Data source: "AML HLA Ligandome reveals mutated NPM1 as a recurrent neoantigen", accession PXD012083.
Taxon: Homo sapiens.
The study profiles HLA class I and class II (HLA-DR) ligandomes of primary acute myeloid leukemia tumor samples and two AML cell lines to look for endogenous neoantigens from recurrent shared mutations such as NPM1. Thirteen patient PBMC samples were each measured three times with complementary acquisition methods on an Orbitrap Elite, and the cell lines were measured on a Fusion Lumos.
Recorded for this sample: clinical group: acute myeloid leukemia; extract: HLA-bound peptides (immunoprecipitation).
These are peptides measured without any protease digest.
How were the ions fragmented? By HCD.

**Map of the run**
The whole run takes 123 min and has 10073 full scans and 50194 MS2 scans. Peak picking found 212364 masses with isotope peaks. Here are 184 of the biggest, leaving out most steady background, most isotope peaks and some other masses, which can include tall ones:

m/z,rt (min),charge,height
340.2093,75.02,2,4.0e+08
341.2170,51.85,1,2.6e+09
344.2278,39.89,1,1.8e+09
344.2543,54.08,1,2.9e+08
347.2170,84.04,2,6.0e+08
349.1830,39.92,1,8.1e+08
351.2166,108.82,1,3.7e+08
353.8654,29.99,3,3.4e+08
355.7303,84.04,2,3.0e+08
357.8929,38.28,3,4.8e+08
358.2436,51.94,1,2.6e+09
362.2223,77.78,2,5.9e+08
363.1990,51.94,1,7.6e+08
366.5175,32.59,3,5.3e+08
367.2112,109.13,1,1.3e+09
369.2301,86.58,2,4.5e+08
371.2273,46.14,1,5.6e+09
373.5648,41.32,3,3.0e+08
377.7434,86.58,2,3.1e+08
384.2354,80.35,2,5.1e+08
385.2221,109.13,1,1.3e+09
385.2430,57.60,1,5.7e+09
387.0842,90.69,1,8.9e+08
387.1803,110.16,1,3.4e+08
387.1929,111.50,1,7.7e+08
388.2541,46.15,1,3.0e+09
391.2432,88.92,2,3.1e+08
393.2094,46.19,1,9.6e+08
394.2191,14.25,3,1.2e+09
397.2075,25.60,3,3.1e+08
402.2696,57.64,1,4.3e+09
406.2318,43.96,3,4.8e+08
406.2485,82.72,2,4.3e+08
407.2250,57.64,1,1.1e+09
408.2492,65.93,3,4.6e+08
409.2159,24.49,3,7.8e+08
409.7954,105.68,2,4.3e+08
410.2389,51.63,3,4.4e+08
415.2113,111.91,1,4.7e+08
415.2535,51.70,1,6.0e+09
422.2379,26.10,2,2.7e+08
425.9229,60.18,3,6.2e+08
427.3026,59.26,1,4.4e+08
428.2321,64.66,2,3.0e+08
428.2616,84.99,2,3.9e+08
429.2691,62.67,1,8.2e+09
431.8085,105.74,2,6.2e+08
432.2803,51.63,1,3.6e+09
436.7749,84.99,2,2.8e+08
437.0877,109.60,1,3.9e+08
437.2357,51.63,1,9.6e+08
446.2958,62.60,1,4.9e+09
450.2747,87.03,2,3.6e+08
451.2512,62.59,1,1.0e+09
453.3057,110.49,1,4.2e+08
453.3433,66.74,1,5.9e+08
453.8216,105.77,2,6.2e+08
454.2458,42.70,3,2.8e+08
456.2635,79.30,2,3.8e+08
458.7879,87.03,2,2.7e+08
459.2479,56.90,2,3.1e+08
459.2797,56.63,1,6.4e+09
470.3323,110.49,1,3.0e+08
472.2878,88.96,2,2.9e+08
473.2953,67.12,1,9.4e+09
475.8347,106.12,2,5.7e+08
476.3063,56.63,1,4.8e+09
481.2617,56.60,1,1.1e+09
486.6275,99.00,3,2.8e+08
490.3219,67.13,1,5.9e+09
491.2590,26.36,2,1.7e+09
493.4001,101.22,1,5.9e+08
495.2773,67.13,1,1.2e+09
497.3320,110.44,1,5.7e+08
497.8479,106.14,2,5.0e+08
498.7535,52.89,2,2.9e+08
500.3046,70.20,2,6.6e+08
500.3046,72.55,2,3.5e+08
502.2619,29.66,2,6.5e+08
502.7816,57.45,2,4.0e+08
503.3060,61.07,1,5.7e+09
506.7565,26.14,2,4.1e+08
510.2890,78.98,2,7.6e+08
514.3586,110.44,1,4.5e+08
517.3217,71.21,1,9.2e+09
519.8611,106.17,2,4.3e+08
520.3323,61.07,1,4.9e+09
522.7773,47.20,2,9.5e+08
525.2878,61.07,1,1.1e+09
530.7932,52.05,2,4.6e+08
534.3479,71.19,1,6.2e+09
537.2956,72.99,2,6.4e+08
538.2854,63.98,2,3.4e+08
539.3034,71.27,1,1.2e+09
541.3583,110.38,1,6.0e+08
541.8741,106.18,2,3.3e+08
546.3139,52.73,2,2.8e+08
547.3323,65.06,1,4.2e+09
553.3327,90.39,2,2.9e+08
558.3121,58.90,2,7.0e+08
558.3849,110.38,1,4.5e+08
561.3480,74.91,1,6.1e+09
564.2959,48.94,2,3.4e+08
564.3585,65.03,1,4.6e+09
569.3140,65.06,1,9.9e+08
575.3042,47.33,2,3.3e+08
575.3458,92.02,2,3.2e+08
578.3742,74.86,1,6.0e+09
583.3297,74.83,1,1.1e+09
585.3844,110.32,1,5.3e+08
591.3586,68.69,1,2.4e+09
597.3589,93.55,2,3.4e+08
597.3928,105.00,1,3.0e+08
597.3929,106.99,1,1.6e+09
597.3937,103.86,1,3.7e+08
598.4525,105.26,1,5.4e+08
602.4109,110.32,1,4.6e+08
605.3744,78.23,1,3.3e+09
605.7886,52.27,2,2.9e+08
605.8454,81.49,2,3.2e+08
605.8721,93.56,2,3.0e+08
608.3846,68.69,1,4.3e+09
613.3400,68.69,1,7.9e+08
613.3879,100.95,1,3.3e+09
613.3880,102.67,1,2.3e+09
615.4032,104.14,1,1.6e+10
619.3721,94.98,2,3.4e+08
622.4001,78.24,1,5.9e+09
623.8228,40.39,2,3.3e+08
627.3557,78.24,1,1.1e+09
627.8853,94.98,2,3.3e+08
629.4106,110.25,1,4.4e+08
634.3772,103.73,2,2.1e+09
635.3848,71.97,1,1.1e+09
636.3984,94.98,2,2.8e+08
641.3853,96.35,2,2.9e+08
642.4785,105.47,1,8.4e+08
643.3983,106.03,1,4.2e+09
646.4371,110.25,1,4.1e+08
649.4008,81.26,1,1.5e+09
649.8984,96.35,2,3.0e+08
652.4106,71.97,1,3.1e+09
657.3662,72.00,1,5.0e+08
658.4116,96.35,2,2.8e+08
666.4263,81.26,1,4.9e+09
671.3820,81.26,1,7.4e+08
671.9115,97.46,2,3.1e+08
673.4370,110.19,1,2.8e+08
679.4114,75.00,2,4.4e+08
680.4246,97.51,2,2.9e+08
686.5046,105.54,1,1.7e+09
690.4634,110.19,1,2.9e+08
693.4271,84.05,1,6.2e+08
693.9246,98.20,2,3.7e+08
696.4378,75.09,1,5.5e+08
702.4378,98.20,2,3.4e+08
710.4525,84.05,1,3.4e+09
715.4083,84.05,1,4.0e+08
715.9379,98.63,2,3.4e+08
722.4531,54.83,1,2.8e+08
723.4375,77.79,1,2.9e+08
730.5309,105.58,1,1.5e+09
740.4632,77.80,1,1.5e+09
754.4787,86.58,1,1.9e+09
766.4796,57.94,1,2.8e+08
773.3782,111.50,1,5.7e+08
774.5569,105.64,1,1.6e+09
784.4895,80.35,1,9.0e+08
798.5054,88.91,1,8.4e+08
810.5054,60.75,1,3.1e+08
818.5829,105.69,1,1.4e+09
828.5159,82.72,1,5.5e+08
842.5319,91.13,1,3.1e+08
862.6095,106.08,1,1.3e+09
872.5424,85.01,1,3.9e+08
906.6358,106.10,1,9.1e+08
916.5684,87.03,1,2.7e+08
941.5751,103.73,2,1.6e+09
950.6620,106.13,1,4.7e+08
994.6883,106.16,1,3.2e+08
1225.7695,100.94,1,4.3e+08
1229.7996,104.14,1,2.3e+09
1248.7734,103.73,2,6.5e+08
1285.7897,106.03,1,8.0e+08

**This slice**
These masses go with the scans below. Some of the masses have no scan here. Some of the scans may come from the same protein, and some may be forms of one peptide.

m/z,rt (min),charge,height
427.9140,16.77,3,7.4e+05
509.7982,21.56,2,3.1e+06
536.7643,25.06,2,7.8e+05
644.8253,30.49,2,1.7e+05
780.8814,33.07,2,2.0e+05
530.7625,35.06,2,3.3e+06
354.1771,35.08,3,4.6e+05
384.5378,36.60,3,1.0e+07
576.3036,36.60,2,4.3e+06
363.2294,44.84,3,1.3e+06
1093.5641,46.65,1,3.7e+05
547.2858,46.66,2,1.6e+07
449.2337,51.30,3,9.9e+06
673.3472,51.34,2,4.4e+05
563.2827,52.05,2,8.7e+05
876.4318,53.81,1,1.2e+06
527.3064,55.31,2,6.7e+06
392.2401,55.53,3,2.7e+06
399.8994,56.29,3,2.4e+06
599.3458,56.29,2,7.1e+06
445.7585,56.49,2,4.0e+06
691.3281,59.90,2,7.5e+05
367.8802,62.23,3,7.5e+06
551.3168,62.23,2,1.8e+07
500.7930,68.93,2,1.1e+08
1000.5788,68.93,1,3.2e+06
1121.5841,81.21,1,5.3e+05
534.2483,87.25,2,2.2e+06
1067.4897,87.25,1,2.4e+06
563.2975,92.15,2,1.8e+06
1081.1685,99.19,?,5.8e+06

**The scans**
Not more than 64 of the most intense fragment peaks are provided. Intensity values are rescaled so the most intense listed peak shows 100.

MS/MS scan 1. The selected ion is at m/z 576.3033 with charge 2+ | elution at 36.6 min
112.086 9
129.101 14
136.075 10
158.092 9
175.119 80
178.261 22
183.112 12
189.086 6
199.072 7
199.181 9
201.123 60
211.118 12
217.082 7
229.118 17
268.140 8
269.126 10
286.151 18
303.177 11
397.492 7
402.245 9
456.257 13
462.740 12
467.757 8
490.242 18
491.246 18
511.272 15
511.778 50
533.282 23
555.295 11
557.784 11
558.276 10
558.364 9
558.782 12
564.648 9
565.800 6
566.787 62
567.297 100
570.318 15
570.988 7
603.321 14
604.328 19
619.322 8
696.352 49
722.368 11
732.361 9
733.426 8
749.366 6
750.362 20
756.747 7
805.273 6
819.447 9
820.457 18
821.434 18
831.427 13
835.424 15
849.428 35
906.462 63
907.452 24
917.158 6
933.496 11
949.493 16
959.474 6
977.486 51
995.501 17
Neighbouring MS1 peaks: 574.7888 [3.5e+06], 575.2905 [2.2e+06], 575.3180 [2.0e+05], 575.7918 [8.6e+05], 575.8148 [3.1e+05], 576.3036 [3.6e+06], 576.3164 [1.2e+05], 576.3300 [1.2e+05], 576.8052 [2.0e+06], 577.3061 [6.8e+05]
Matched peaks: [(112.086, "imm. R-NH3"), (136.075, "imm. Y"), (158.092, "y(1)-NH3"), (175.119, "y(1)"), (201.123, "a(2)"), (229.118, "b(2)"), (286.151, "y(2)-NH3"), (303.177, "y(2)"), (402.245, "y(3)"), (456.257, "b(4)"), (511.778, "y(8)++"), (533.282, "y(4)"), (567.297, "precursor-H2O++"), (619.322, "b(5)"), (696.352, "y(5)"), (722.368, "a(6)"), (750.362, "b(6)"), (821.434, "a(7)"), (831.427, "b(7)-H2O"), (835.424, "y(6)-NH3"), (849.428, "b(7)"), (906.462, "y(7)-NH3"), (949.493, "a(8)"), (959.474, "b(8)-H2O"), (977.486, "b(8)")]
Match: EVARYMVQR - confident, 99%
Source protein: Histone-lysine N-methyltransferase EHMT2 (EHMT2, Q96KQ7)

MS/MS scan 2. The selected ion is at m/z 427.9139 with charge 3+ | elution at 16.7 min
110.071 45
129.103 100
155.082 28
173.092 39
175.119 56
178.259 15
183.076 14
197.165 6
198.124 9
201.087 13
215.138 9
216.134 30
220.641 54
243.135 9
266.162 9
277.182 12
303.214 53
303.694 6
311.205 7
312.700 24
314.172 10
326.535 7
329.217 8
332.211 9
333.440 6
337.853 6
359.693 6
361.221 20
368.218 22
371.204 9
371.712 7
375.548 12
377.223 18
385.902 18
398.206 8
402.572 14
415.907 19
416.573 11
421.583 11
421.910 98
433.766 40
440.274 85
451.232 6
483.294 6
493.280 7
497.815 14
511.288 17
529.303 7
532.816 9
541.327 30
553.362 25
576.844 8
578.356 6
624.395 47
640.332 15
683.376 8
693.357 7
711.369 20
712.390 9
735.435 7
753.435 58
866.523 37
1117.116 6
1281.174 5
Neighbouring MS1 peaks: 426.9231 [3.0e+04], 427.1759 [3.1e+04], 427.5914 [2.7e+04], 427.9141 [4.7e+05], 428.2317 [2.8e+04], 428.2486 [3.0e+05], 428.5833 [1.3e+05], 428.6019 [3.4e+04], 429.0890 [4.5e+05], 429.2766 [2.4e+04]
Matched peaks: [(110.071, "imm. H"), (173.092, "a(2)"), (175.119, "y(1)"), (183.076, "b(2)-H2O"), (198.124, "internal-SK-H2O"), (201.087, "b(2)"), (215.138, "internal-IE-CO"), (216.134, "internal-SK"), (220.641, "y(3)++"), (243.135, "internal-IE"), (266.162, "internal-HK"), (277.182, "y(4)++"), (303.214, "y(2)"), (312.700, "y(5)++"), (314.172, "internal-IEA"), (329.217, "internal-SKI"), (332.211, "y(8)+++"), (361.221, "y(9)+++"), (368.218, "y(6)-H2O++"), (377.223, "y(6)++"), (398.206, "b(4)-H2O"), (421.910, "precursor-H2O+++"), (433.766, "y(7)++"), (440.274, "y(3)"), (451.232, "internal-EALH"), (497.815, "y(8)++"), (511.288, "b(5)-H2O"), (529.303, "b(5)"), (532.816, "y(9)-NH3++"), (541.327, "y(9)++"), (553.362, "y(4)"), (576.844, "y(10)++"), (624.395, "y(5)"), (640.332, "b(6)-H2O"), (711.369, "b(7)-H2O"), (735.435, "y(6)-H2O"), (753.435, "y(6)"), (866.523, "y(7)")]
Match: EASKIEALHKR - confident, 99%
Source protein: Cohesin subunit SA-2 (STAG2, Q8N3U4)

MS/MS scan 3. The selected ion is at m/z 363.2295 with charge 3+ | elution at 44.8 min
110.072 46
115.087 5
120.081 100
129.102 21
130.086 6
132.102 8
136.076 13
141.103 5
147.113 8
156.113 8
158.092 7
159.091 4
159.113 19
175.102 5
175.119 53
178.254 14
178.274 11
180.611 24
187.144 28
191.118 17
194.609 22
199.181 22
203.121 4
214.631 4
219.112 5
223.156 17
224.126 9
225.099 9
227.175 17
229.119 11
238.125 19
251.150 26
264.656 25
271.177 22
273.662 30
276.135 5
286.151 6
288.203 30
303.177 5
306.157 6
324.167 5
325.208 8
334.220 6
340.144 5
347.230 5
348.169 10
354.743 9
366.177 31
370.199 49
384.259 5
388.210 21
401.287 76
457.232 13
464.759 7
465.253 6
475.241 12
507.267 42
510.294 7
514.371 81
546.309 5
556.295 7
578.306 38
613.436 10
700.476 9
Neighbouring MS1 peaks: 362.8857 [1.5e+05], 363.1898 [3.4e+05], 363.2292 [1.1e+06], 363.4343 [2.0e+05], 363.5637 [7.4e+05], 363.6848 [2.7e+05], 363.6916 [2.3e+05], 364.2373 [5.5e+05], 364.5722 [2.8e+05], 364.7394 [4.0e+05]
Matched peaks: [(110.072, "imm. H"), (158.092, "y(1)-NH3"), (175.119, "y(1)"), (194.609, "b(3)++"), (199.181, "internal-II-CO"), (223.156, "a(2)"), (225.099, "internal-HS"), (227.175, "internal-II"), (229.119, "b(4)-H2O++"), (238.125, "b(4)++"), (251.150, "b(2)"), (271.177, "y(2)-NH3"), (288.203, "y(2)"), (306.157, "internal-HSV-H2O"), (324.167, "internal-HSV"), (370.199, "b(3)-H2O"), (384.259, "y(3)-NH3"), (388.210, "b(3)"), (401.287, "y(3)"), (457.232, "b(4)-H2O"), (475.241, "b(4)"), (514.371, "y(4)"), (556.295, "b(5)-H2O"), (613.436, "y(5)"), (700.476, "y(6)")]
Match: HIHSVIILR - confident, 99%
Source protein: Lys-63-specific deubiquitinase BRCC36 (BRCC3, P46736)

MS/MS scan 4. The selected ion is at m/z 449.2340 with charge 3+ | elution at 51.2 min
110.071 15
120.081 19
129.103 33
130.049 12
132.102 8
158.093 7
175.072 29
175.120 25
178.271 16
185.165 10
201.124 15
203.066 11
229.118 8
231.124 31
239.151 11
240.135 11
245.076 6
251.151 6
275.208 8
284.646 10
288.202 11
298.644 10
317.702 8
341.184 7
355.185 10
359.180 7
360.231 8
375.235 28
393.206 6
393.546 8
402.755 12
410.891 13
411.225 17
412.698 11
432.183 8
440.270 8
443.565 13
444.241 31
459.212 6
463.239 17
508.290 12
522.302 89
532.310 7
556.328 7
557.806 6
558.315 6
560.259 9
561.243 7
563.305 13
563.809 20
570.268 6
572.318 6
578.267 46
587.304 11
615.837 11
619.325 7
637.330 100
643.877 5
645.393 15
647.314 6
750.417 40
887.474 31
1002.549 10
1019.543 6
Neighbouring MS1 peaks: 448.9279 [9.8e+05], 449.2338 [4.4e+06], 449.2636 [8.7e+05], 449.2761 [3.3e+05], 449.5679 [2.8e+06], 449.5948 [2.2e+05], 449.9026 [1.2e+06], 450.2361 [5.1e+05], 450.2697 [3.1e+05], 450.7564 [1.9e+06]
Matched peaks: [(110.071, "imm. H"), (120.081, "imm. F"), (158.093, "y(1)-NH3"), (175.072, "a(2)"), (175.120, "y(1)"), (201.124, "internal-SL"), (203.066, "b(2)"), (229.118, "internal-ID"), (251.151, "internal-HI"), (288.202, "y(2)"), (298.644, "b(5)++"), (355.185, "b(6)++"), (375.235, "y(3)"), (410.891, "y(10)+++"), (411.225, "y(10)+++ 13C"), (412.698, "b(7)++"), (443.565, "precursor-NH3+++"), (444.241, "y(7)++"), (508.290, "y(8)++"), (522.302, "y(4)"), (563.305, "y(9)-H2O++"), (563.809, "y(9)-NH3++"), (572.318, "y(9)++"), (578.267, "b(5)-H2O"), (615.837, "y(10)++"), (619.325, "y(5)-H2O"), (637.330, "y(5)"), (750.417, "y(6)"), (887.474, "y(7)")]
Match: DSQKHIDFSLR - confident, 99%
Source protein: Small ribosomal subunit protein uS4 (RPS9, P46781)

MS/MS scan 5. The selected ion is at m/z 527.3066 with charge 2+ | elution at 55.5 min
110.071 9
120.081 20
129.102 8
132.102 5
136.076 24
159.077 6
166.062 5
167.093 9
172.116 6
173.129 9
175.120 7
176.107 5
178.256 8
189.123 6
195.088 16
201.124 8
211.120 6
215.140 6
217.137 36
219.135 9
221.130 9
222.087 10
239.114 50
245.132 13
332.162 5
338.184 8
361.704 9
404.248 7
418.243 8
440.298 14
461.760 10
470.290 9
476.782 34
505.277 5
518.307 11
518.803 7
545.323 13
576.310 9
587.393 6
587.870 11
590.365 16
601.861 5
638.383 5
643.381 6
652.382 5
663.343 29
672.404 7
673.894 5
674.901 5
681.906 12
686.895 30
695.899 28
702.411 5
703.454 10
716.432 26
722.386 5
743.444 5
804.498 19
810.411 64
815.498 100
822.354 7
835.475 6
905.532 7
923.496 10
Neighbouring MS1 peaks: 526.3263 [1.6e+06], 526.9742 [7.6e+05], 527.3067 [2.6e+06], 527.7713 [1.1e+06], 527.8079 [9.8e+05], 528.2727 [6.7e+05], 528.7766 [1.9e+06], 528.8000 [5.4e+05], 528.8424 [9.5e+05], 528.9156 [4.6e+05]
Matched peaks: [(110.071, "imm. H"), (132.102, "y(1)"), (201.124, "y(2)-H2O"), (211.120, "a(2)"), (219.135, "y(2)"), (239.114, "b(2)"), (338.184, "b(3)"), (361.704, "b(6)++"), (418.243, "b(7)++"), (461.760, "b(8)++"), (476.782, "y(8)++"), (518.307, "precursor-H2O++"), (587.393, "y(5)"), (716.432, "y(6)"), (815.498, "y(7)"), (835.475, "b(7)")]
Match: THVERVLSL - likely, 75% / THVLRDLSL - unlikely, 25%
More than one sequence is compatible with the scan.
Source protein: Tyrosine-protein phosphatase non-receptor type 23 (PTPN23, Q9H3S7), if the peptide is right

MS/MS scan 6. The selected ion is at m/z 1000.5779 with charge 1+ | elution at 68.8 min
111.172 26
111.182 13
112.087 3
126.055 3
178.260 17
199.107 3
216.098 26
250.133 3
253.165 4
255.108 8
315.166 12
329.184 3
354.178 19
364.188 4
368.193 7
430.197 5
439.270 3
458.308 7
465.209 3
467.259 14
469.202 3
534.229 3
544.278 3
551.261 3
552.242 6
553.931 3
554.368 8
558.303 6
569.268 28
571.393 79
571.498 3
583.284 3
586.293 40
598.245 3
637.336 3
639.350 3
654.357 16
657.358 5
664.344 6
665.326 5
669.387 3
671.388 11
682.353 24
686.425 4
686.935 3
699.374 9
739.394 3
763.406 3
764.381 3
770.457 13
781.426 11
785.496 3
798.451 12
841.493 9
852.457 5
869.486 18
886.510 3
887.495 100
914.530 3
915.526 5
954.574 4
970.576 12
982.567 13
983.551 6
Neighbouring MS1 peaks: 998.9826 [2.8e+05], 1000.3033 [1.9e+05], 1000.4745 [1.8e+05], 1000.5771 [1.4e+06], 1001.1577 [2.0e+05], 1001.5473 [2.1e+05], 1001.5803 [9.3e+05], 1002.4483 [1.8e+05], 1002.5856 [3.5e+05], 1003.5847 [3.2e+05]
Matched peaks: [(112.087, "imm. R-NH3"), (216.098, "b(2)"), (315.166, "b(3)"), (430.197, "b(4)"), (554.368, "y(5)-NH3"), (558.303, "a(5)"), (569.268, "b(5)-NH3"), (571.393, "y(5)"), (586.293, "b(5)"), (669.387, "y(6)-NH3"), (671.388, "a(6)"), (682.353, "b(6)-NH3"), (686.425, "y(6)"), (699.374, "b(6)"), (770.457, "a(7)"), (781.426, "b(7)-NH3"), (785.496, "y(7)"), (798.451, "b(7)"), (841.493, "a(8)"), (852.457, "b(8)-NH3"), (869.486, "b(8)"), (982.567, "precursor-H2O"), (983.551, "precursor-NH3")]
Match: SQVDRLVAL - confident, 99%
Source protein: Isochorismatase domain-containing protein 2 (ISOC2, Q96AB3)

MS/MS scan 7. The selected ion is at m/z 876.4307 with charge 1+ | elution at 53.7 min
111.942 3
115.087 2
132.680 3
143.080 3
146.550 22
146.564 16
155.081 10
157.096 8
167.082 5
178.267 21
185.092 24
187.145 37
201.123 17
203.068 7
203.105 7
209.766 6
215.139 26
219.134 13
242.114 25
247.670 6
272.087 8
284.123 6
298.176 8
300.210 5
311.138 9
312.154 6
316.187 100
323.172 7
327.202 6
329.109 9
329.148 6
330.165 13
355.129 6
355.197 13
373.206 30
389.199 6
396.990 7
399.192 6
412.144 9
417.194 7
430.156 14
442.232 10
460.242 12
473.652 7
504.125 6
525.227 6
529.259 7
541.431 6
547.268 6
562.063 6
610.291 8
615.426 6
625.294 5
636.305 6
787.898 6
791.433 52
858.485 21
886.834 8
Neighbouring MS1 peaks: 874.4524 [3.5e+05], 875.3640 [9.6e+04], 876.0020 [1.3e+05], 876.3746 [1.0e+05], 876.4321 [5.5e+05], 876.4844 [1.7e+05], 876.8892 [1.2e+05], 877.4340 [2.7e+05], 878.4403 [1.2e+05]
Matched peaks: [(187.145, "a(2)"), (201.123, "y(2)-H2O"), (215.139, "b(2)"), (219.134, "y(2)"), (242.114, "internal-SGP"), (298.176, "y(3)-H2O"), (316.187, "y(3)"), (330.165, "b(3)"), (355.197, "y(4)-H2O"), (373.206, "y(4)"), (389.199, "a(4)"), (399.192, "b(4)-H2O"), (417.194, "b(4)"), (442.232, "y(5)-H2O"), (460.242, "y(5)"), (529.259, "y(6)-H2O"), (547.268, "y(6)")]
Match: TIDSSGPSL - confident, 99%
Source protein: Histone-lysine N-methyltransferase EHMT2 (EHMT2, Q96KQ7)

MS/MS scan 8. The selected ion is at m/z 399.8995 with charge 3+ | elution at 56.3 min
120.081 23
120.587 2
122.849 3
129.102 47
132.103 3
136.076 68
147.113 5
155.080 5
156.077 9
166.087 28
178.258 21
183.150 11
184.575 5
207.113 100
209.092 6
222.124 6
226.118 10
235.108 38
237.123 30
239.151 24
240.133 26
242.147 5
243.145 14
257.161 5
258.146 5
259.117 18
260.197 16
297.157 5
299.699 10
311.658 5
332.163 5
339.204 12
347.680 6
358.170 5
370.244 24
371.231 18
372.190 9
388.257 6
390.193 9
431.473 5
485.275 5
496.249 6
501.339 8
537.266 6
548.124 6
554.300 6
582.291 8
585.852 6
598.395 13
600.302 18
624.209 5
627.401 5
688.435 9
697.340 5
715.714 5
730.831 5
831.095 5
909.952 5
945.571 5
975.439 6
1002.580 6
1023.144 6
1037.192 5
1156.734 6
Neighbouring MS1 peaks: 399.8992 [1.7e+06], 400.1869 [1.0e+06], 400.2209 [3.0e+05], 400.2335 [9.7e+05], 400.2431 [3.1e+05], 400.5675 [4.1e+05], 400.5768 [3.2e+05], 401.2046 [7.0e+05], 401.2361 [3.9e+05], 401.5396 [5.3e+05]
Matched peaks: [(132.103, "y(1)"), (226.118, "b(2)-NH3"), (243.145, "b(2)"), (260.197, "y(2)"), (299.699, "y(5)++"), (370.244, "y(3)-H2O"), (371.231, "y(3)-NH3"), (372.190, "b(3)"), (388.257, "y(3)"), (485.275, "b(4)"), (501.339, "y(4)"), (582.291, "b(5)-H2O"), (598.395, "y(5)"), (600.302, "b(5)")]
Match: NKELDPIQKL - confident, 99%
Source protein: ATP synthase peripheral stalk subunit F6, mitochondrial (ATP5PF, P18859)

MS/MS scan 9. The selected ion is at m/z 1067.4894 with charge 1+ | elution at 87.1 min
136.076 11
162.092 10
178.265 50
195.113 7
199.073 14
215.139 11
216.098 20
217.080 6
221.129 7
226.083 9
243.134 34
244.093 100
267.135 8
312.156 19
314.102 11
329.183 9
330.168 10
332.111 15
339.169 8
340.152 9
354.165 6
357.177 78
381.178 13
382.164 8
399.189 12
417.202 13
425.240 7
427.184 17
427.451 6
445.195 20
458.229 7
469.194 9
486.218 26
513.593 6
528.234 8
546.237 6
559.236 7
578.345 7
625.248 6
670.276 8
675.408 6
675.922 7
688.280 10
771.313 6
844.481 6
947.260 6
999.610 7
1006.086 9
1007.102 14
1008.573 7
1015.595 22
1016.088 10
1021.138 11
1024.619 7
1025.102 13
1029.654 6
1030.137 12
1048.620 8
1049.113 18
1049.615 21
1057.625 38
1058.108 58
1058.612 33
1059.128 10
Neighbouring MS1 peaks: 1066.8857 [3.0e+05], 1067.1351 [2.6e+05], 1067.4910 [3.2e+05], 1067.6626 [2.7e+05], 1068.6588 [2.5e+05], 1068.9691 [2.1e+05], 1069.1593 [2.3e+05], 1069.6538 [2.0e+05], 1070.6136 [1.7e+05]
Matched peaks: [(216.098, "a(2)"), (244.093, "b(2)"), (267.135, "y(2)"), (312.156, "internal-LES-H2O"), (329.183, "a(3)"), (330.168, "internal-LES"), (332.111, "internal-ESD"), (357.177, "b(3)"), (417.202, "internal-SDLT"), (445.195, "internal-LESD"), (469.194, "b(4)-NH3"), (486.218, "b(4)"), (688.280, "b(6)")]
Match: NELESDLTF - probable, 90%
Source protein: Pyridoxal-dependent decarboxylase domain-containing protein 1 (PDXDC1, Q6P996)

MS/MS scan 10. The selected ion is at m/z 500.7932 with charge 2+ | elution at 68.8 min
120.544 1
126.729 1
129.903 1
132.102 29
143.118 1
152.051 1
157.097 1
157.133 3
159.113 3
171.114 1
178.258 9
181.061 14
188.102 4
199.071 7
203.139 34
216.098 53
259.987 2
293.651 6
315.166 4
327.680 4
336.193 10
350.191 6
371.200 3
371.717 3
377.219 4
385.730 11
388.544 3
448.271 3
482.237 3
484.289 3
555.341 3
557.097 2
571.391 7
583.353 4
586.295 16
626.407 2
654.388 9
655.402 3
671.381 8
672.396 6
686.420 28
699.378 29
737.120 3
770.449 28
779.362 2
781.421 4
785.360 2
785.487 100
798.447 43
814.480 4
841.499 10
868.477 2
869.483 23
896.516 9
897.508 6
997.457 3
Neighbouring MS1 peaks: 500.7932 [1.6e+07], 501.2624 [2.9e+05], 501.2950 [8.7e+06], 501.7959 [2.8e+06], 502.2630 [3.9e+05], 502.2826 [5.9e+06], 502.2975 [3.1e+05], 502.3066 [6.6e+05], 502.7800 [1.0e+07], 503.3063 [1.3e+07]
Same neutral mass as scan 6, at another charge and at about the same time. Shared peaks include scan 6's b(3), b(5), b(6), b(7), b(8), y(5), y(6) and y(7).
Matched peaks: [(132.102, "y(1)"), (143.118, "internal-VA-CO"), (171.114, "internal-VA"), (188.102, "a(2)"), (199.071, "b(2)-NH3"), (203.139, "y(2)"), (216.098, "b(2)"), (293.651, "b(5)++"), (315.166, "b(3)"), (350.191, "b(6)++"), (448.271, "y(8)-H2O++"), (484.289, "internal-VDRL"), (571.391, "y(5)"), (586.295, "b(5)"), (671.381, "a(6)"), (686.420, "y(6)"), (699.378, "b(6)"), (770.449, "a(7)"), (781.421, "b(7)-NH3"), (785.487, "y(7)"), (798.447, "b(7)"), (869.483, "b(8)"), (896.516, "y(8)-NH3")]
Match: SQVDRLVAL - confident, 99%
Source protein: Isochorismatase domain-containing protein 2 (ISOC2, Q96AB3)

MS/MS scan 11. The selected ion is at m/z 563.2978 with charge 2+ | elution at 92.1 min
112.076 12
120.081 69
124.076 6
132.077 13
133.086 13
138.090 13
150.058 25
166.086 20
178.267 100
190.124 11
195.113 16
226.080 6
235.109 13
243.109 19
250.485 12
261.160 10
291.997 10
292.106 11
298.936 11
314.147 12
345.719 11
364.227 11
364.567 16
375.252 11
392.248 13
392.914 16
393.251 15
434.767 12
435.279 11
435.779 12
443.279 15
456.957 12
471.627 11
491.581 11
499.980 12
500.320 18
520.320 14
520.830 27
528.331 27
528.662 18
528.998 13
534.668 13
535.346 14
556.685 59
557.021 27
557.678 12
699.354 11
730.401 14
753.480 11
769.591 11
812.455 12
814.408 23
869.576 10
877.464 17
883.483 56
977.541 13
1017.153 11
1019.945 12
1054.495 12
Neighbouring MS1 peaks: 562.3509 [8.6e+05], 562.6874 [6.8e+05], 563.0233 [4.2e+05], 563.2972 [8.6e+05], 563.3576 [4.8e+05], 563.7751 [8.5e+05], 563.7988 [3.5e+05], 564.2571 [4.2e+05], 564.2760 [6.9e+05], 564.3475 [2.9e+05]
Matched peaks: [(120.081, "imm. F"), (150.058, "y(1)"), (226.080, "b(2)-NH3"), (243.109, "b(2)"), (314.147, "b(3)"), (699.354, "y(5)"), (730.401, "b(6)"), (812.455, "y(6)"), (877.464, "b(7)"), (883.483, "y(7)")]
Match: NQAIRFFVM - confident, 99%
Source protein: Tricarboxylate transport protein, mitochondrial (SLC25A1, P53007)

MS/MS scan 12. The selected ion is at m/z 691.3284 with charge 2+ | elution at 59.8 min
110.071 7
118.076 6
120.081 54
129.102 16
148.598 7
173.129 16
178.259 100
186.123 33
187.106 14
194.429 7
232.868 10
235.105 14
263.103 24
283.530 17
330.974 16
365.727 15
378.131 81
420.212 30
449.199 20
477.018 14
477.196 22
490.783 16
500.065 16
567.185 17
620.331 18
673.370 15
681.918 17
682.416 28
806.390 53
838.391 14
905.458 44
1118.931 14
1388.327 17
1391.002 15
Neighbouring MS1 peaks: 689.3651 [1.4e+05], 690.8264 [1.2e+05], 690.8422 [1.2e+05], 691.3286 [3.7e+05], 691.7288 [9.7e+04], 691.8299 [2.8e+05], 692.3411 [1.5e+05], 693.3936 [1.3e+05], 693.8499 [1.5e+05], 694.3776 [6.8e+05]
Matched peaks: [(120.081, "imm. F"), (186.123, "internal-GK"), (235.105, "a(2)"), (263.103, "b(2)"), (378.131, "b(3)"), (420.212, "y(4)"), (477.196, "b(4)"), (620.331, "y(6)"), (806.390, "y(8)"), (905.458, "y(9)")]
Match: FDDVVGETVGKTD - confident, 99%
Source protein: Microtubule-associated protein 4 (MAP4, P27816)

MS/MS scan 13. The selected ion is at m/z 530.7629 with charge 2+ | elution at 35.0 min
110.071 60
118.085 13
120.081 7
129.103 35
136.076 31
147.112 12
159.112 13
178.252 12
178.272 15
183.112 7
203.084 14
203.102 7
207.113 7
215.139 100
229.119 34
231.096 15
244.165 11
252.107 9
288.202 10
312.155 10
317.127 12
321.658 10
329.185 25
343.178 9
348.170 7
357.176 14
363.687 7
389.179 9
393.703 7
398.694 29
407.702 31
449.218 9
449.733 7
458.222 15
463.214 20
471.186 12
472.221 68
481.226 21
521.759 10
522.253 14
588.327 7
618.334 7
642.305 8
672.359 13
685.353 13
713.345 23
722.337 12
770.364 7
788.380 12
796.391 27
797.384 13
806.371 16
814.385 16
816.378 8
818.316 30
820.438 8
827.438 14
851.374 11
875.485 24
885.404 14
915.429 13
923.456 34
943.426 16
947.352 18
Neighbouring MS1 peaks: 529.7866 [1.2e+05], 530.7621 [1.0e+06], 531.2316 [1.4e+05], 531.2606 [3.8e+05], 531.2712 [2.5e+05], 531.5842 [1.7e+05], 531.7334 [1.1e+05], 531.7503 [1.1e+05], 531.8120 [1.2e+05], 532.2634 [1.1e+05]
Matched peaks: [(110.071, "imm. H"), (118.085, "y(1)"), (120.081, "imm. F"), (203.102, "internal-TE-CO"), (229.119, "y(2)-H2O"), (231.096, "internal-TE"), (252.107, "b(2)"), (321.658, "b(5)++"), (348.170, "y(3)"), (357.176, "b(6)++"), (398.694, "b(7)-H2O++"), (407.702, "b(7)++"), (463.214, "b(8)-H2O++"), (472.221, "b(8)++"), (521.759, "precursor-H2O++"), (522.253, "precursor-NH3++"), (642.305, "b(5)"), (685.353, "a(6)"), (713.345, "b(6)"), (796.391, "b(7)-H2O"), (814.385, "b(7)"), (923.456, "y(8)"), (943.426, "b(8)")]
Match: HNRFSATEV - confident, 98%
Source protein: Cell cycle and apoptosis regulator protein 2 (CCAR2, Q8N163)

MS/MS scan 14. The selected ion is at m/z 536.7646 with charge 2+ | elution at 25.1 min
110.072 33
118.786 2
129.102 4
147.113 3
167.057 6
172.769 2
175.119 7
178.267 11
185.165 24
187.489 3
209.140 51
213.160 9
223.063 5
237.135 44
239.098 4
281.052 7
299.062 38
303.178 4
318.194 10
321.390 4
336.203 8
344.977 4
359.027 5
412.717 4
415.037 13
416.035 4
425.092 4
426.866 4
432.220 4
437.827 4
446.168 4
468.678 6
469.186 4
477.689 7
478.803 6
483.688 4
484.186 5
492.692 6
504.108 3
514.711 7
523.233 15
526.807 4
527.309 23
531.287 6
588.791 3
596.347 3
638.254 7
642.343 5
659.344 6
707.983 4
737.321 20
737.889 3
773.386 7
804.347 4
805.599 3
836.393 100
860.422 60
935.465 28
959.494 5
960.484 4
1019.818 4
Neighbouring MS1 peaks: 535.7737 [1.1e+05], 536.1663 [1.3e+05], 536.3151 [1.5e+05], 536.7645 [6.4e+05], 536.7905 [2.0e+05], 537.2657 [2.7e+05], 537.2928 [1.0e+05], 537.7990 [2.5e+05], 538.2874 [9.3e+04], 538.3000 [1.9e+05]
Matched peaks: [(110.072, "imm. H"), (175.119, "y(1)"), (209.140, "a(2)"), (237.135, "b(2)"), (318.194, "b(3)-H2O"), (336.203, "b(3)"), (523.233, "y(5)"), (638.254, "y(6)"), (737.321, "y(7)"), (836.393, "y(8)"), (935.465, "y(9)")]
Match: HVVVDACSSR - confident, 99%
Source protein: Isochorismatase domain-containing protein 2 (ISOC2, Q96AB3)

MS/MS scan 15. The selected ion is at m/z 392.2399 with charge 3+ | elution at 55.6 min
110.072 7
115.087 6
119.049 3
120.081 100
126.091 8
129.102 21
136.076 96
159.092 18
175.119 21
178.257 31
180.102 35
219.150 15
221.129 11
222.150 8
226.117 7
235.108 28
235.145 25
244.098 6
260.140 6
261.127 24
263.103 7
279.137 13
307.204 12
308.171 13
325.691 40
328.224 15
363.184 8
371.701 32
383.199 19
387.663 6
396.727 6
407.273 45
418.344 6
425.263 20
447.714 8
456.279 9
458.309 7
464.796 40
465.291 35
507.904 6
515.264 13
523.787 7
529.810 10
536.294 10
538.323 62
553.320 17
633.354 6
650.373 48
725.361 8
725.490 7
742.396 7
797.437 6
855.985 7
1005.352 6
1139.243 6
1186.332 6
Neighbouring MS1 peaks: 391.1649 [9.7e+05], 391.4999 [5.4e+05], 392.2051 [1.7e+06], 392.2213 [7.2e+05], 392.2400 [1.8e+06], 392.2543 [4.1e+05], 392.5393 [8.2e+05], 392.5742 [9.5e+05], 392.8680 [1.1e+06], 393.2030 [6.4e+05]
Matched peaks: no assignments
Match: unassigned

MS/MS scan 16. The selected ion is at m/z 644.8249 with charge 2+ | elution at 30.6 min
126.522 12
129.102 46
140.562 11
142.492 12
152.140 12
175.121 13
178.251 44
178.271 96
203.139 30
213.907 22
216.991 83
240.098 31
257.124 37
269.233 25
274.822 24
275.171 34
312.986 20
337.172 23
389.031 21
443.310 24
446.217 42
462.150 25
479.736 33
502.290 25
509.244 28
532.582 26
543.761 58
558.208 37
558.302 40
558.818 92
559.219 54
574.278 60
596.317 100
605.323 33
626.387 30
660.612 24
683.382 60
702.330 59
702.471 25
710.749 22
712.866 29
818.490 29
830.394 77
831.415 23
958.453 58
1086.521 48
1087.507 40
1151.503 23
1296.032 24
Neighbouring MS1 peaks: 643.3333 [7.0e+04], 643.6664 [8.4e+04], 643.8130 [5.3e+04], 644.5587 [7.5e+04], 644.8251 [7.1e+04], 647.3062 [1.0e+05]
Matched peaks: [(203.139, "y(2)"), (446.217, "b(4)"), (479.736, "b(8)++"), (543.761, "b(9)++"), (574.278, "b(5)"), (702.330, "b(6)"), (830.394, "b(7)"), (958.453, "b(8)"), (1086.521, "b(9)")]
Match: RASMQQQQQLA - probable, 95%
Source protein: Chromatin target of PRMT1 protein (CHTOP, Q9Y3Y2)

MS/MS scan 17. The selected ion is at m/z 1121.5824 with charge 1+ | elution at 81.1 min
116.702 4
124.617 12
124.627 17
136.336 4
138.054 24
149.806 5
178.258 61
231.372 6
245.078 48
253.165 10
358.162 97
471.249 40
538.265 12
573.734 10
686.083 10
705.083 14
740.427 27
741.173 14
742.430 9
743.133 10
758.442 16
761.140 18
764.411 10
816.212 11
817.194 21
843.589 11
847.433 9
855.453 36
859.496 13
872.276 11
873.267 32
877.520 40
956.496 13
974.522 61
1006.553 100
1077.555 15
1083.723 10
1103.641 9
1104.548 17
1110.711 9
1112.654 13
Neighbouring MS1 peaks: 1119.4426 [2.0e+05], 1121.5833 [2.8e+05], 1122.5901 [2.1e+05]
Matched peaks: [(245.078, "b(2)"), (358.162, "b(3)"), (471.249, "b(4)"), (538.265, "y(4)"), (740.427, "b(6)"), (855.453, "b(7)"), (859.496, "y(7)-H2O"), (877.520, "y(7)"), (956.496, "b(8)"), (1006.553, "y(8)"), (1104.548, "precursor-NH3")]
Match: DEILIRDTF - confident, 99%
Source protein: Glutaryl-CoA dehydrogenase, mitochondrial (GCDH, Q92947)

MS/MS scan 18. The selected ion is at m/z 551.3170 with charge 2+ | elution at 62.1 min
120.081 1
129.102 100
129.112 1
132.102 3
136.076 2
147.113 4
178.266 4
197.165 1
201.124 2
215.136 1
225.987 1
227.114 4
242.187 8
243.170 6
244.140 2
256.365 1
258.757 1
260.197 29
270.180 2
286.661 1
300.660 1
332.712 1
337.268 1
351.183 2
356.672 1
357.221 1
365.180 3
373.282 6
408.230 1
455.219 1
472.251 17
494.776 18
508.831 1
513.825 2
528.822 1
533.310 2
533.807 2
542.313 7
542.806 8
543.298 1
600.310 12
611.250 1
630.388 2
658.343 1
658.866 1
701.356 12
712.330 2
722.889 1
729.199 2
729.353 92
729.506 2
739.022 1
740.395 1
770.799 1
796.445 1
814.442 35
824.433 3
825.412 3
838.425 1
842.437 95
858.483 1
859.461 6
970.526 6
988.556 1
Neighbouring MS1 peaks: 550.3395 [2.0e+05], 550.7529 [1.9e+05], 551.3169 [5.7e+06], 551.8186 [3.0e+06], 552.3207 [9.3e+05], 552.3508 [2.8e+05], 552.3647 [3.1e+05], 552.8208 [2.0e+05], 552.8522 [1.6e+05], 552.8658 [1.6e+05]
Matched peaks: [(132.102, "y(1)"), (227.114, "b(2)-NH3"), (242.187, "y(2)-H2O"), (243.170, "y(2)-NH3"), (244.140, "b(2)"), (260.197, "y(2)"), (300.660, "b(5)++"), (356.672, "b(6)-NH3++"), (357.221, "b(3)"), (365.180, "b(6)++"), (373.282, "y(3)"), (455.219, "b(4)-NH3"), (472.251, "b(4)"), (542.313, "precursor-H2O++"), (542.806, "precursor-NH3++"), (600.310, "b(5)"), (630.388, "y(5)"), (701.356, "a(6)"), (712.330, "b(6)-NH3"), (729.353, "b(6)"), (814.442, "a(7)"), (824.433, "b(7)-H2O"), (825.412, "b(7)-NH3"), (842.437, "b(7)"), (858.483, "y(7)"), (970.526, "b(8)")]
Match: SRLDQELKL - confident, 99%
Source protein: Small ribosomal subunit protein uS4 (RPS9, P46781)

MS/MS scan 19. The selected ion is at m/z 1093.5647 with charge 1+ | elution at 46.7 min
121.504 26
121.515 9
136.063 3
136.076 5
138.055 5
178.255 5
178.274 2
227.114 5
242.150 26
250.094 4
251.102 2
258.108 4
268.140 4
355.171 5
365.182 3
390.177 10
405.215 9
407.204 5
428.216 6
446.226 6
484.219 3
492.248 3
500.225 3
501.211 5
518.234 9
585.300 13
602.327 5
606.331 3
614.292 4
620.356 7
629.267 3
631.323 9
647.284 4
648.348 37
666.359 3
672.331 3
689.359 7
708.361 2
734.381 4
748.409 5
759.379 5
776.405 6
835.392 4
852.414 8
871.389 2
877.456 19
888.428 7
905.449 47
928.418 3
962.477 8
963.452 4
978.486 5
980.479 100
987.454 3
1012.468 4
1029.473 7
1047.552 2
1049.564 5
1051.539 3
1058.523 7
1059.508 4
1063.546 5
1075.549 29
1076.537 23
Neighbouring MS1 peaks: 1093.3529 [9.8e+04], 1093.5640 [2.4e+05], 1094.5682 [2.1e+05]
Matched peaks: [(136.076, "imm. Y"), (242.150, "b(2)"), (251.102, "internal-YS"), (258.108, "internal-QE"), (405.215, "b(3)"), (407.204, "internal-YSR"), (428.216, "y(4)-H2O"), (446.226, "y(4)"), (492.248, "b(4)"), (585.300, "y(5)-NH3"), (602.327, "y(5)"), (620.356, "a(5)"), (631.323, "b(5)-NH3"), (648.348, "b(5)"), (672.331, "y(6)-NH3"), (689.359, "y(6)"), (748.409, "a(6)"), (759.379, "b(6)-NH3"), (776.405, "b(6)"), (835.392, "y(7)-NH3"), (877.456, "a(7)"), (888.428, "b(7)-NH3"), (905.449, "b(7)"), (962.477, "b(8)"), (963.452, "y(8)-NH3"), (980.479, "y(8)"), (1075.549, "precursor-H2O"), (1076.537, "precursor-NH3")]
Match: LQYSRQEGL - confident, 99%
Source protein: Cell cycle and apoptosis regulator protein 2 (CCAR2, Q8N163)

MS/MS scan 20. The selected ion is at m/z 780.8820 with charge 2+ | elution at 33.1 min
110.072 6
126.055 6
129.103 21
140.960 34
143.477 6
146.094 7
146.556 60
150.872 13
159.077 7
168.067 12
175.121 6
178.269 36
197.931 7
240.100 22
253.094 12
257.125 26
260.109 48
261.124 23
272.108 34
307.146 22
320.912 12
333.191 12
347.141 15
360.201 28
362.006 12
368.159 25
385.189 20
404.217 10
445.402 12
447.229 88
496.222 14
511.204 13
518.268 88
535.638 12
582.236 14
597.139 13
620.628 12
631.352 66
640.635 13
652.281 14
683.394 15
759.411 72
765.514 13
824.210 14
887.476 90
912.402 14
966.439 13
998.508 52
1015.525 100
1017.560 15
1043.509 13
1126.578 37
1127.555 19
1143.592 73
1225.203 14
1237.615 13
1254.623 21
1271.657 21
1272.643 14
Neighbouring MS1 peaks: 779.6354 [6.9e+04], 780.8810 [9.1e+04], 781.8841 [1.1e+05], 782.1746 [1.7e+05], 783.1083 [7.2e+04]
Matched peaks: [(159.077, "b(2)"), (257.125, "internal-QQ"), (260.109, "internal-MQ"), (272.108, "b(3)-H2O"), (347.141, "internal-SMQ"), (360.201, "y(3)"), (447.229, "y(4)"), (518.268, "y(5)"), (631.352, "y(6)"), (759.411, "y(7)"), (887.476, "y(8)"), (912.402, "b(8)-H2O"), (998.508, "y(9)-NH3"), (1015.525, "y(9)"), (1043.509, "b(9)"), (1126.578, "y(10)-NH3"), (1143.592, "y(10)"), (1254.623, "y(11)-NH3"), (1271.657, "y(11)")]
Match: ASMQQQQQLASARN - confident, 99%
Source protein: Chromatin target of PRMT1 protein (CHTOP, Q9Y3Y2)

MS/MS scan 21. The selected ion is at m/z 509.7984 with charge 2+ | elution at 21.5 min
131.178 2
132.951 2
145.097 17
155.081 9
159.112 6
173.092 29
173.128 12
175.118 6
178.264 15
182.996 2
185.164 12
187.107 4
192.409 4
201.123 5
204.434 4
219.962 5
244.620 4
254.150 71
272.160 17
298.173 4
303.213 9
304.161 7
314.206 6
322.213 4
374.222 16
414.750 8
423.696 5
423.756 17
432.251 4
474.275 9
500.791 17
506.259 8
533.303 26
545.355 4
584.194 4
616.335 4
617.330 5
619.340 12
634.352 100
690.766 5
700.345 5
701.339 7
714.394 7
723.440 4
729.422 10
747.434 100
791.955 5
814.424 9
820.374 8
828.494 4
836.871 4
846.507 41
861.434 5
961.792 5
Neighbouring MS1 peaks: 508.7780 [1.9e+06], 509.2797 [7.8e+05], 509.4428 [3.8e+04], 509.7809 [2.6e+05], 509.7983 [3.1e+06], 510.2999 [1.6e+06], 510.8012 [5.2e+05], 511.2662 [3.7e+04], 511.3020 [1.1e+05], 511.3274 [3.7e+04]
Matched peaks: [(145.097, "a(2)"), (155.081, "b(2)-H2O"), (173.092, "b(2)"), (173.128, "internal-TV-CO"), (175.118, "y(1)"), (201.123, "internal-TV"), (254.150, "b(3)-H2O"), (272.160, "b(3)"), (303.213, "y(2)"), (314.206, "internal-TVI"), (374.222, "y(6)++"), (414.750, "y(7)-H2O++"), (423.756, "y(7)++"), (432.251, "y(3)"), (474.275, "y(8)++"), (500.791, "precursor-H2O++"), (533.303, "y(4)"), (616.335, "y(5)-H2O"), (617.330, "y(5)-NH3"), (634.352, "y(5)"), (729.422, "y(6)-H2O"), (747.434, "y(6)"), (828.494, "y(7)-H2O"), (846.507, "y(7)")]
Match: ATVITTEKR - likely, 65% / ATVLTTERK - unlikely, 35%
More than one sequence is compatible with the scan.
Source protein: Protein sidekick-1 (SDK1, Q7Z5N4), if the peptide is right

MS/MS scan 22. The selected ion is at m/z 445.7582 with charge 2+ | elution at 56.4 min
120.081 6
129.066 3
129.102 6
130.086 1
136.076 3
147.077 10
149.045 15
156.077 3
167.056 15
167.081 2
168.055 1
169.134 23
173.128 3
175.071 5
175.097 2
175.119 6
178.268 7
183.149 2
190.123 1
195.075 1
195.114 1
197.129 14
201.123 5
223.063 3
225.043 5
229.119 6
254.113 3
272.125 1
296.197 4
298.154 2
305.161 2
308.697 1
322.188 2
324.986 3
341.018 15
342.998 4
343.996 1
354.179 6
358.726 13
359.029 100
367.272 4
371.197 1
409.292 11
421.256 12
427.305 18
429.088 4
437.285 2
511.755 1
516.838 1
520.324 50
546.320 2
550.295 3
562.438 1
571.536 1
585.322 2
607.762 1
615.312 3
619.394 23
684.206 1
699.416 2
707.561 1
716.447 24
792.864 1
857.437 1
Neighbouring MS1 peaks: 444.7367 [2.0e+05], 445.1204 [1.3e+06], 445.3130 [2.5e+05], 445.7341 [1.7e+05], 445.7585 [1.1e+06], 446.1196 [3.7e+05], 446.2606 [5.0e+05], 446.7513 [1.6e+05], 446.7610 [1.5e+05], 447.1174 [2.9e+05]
Matched peaks: [(120.081, "imm. F"), (147.077, "a(2)"), (175.071, "b(2)"), (175.119, "y(1)"), (254.113, "b(3)-H2O"), (272.125, "b(3)"), (296.197, "internal-PVV"), (305.161, "y(2)-NH3"), (322.188, "y(2)"), (358.726, "y(6)++"), (371.197, "b(4)"), (421.256, "y(3)"), (520.324, "y(4)"), (619.394, "y(5)"), (699.416, "y(6)-NH3"), (716.447, "y(6)")]
Match: SSPVVVFR - confident, 99%
Source protein: Pyridoxal-dependent decarboxylase domain-containing protein 1 (PDXDC1, Q6P996) (or a close relative)

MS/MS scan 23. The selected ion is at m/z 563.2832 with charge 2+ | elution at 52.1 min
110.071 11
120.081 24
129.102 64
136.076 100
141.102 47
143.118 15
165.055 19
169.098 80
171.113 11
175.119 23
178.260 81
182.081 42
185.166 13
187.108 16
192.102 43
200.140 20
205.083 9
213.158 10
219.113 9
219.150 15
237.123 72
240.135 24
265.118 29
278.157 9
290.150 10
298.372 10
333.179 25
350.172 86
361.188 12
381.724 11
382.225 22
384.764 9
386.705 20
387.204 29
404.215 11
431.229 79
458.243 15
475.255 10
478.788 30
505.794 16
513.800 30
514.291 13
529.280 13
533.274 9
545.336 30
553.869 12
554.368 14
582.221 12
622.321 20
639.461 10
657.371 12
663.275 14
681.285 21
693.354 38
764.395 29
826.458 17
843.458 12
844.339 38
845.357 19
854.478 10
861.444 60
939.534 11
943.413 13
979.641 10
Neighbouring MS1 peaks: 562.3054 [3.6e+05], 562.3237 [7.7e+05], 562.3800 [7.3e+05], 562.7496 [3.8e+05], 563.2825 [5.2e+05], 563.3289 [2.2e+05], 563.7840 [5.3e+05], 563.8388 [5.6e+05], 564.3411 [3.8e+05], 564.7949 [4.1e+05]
Matched peaks: [(120.081, "imm. F"), (136.076, "imm. Y"), (205.083, "y(2)"), (237.123, "a(2)"), (240.135, "internal-PAA"), (265.118, "b(2)"), (290.150, "internal-AAF"), (333.179, "y(3)"), (361.188, "internal-AAFA"), (387.204, "internal-PAAF"), (404.215, "y(4)"), (431.229, "y(9)++"), (458.243, "internal-PAAFA"), (475.255, "y(5)"), (529.280, "internal-PAAFAA"), (622.321, "y(6)"), (693.354, "y(7)"), (764.395, "y(8)"), (861.444, "y(9)")]
Match: YTPAAFAAKDA - confident, 99%
Source protein: E3 ubiquitin-protein ligase listerin (LTN1, O94822)

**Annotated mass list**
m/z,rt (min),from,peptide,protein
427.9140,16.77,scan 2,EASKIEALHKR,STAG2
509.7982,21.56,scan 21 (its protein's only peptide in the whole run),ATVITTEKR (uncertain),"SDK1, if the peptide is right (rests on one peptide)"
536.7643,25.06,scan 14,HVVVDACSSR,ISOC2
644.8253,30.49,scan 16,RASMQQQQQLA,CHTOP
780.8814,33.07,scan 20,ASMQQQQQLASARN,CHTOP
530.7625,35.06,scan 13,HNRFSATEV,CCAR2
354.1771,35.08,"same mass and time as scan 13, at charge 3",HNRFSATEV,CCAR2
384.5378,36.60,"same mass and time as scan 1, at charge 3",EVARYMVQR,EHMT2
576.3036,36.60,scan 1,EVARYMVQR,EHMT2
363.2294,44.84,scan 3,HIHSVIILR,BRCC3
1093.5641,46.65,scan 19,LQYSRQEGL,CCAR2
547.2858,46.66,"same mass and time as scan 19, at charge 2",LQYSRQEGL,CCAR2
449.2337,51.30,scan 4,DSQKHIDFSLR,RPS9
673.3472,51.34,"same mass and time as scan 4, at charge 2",DSQKHIDFSLR,RPS9
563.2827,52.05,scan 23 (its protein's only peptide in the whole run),YTPAAFAAKDA,LTN1 (rests on one peptide)
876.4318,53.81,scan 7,TIDSSGPSL,EHMT2
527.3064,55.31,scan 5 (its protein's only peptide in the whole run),THVERVLSL (uncertain),"PTPN23, if the peptide is right (rests on one peptide)"
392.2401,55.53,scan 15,unknown,-
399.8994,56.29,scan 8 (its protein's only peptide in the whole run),NKELDPIQKL,ATP5PF (rests on one peptide)
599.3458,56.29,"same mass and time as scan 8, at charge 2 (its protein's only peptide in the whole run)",NKELDPIQKL,ATP5PF (rests on one peptide)
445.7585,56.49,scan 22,SSPVVVFR,PDXDC1 (or a close relative)
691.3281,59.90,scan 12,FDDVVGETVGKTD,MAP4
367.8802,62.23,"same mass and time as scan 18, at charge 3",SRLDQELKL,RPS9
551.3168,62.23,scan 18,SRLDQELKL,RPS9
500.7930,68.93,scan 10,SQVDRLVAL,ISOC2
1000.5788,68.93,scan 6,SQVDRLVAL,ISOC2
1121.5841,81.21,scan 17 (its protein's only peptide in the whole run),DEILIRDTF,GCDH (rests on one peptide)
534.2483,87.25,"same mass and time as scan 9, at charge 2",NELESDLTF,PDXDC1
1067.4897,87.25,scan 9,NELESDLTF,PDXDC1
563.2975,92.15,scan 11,NQAIRFFVM,SLC25A1
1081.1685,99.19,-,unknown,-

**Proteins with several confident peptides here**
- Scans 1 and 7: 2 peptides of Histone-lysine N-methyltransferase EHMT2 (EHMT2, Q96KQ7). These scans cover residues 602-610 and 732-740 of its 1210 residues.
- Scans 4 and 18: 2 peptides of Small ribosomal subunit protein uS4 (RPS9, P46781). These scans cover residues 23-31 and 152-162 of its 194 residues.
- Scans 6, 10 and 14: 2 peptides of Isochorismatase domain-containing protein 2 (ISOC2, Q96AB3). These scans cover residues 130-148 of its 205 residues.
- Scans 9 and 22: 2 peptides of Pyridoxal-dependent decarboxylase domain-containing protein 1 (PDXDC1, Q6P996). These scans cover residues 386-393 and 553-561 of its 788 residues. 1 of the peptides could also come from a close relative.
- Scans 13 and 19: 2 peptides of Cell cycle and apoptosis regulator protein 2 (CCAR2, Q8N163). These scans cover residues 759-767 and 844-852 of its 923 residues.
- Scans 16 and 20: 2 peptides of Chromatin target of PRMT1 protein (CHTOP, Q9Y3Y2). These scans cover residues 38-52 of its 248 residues.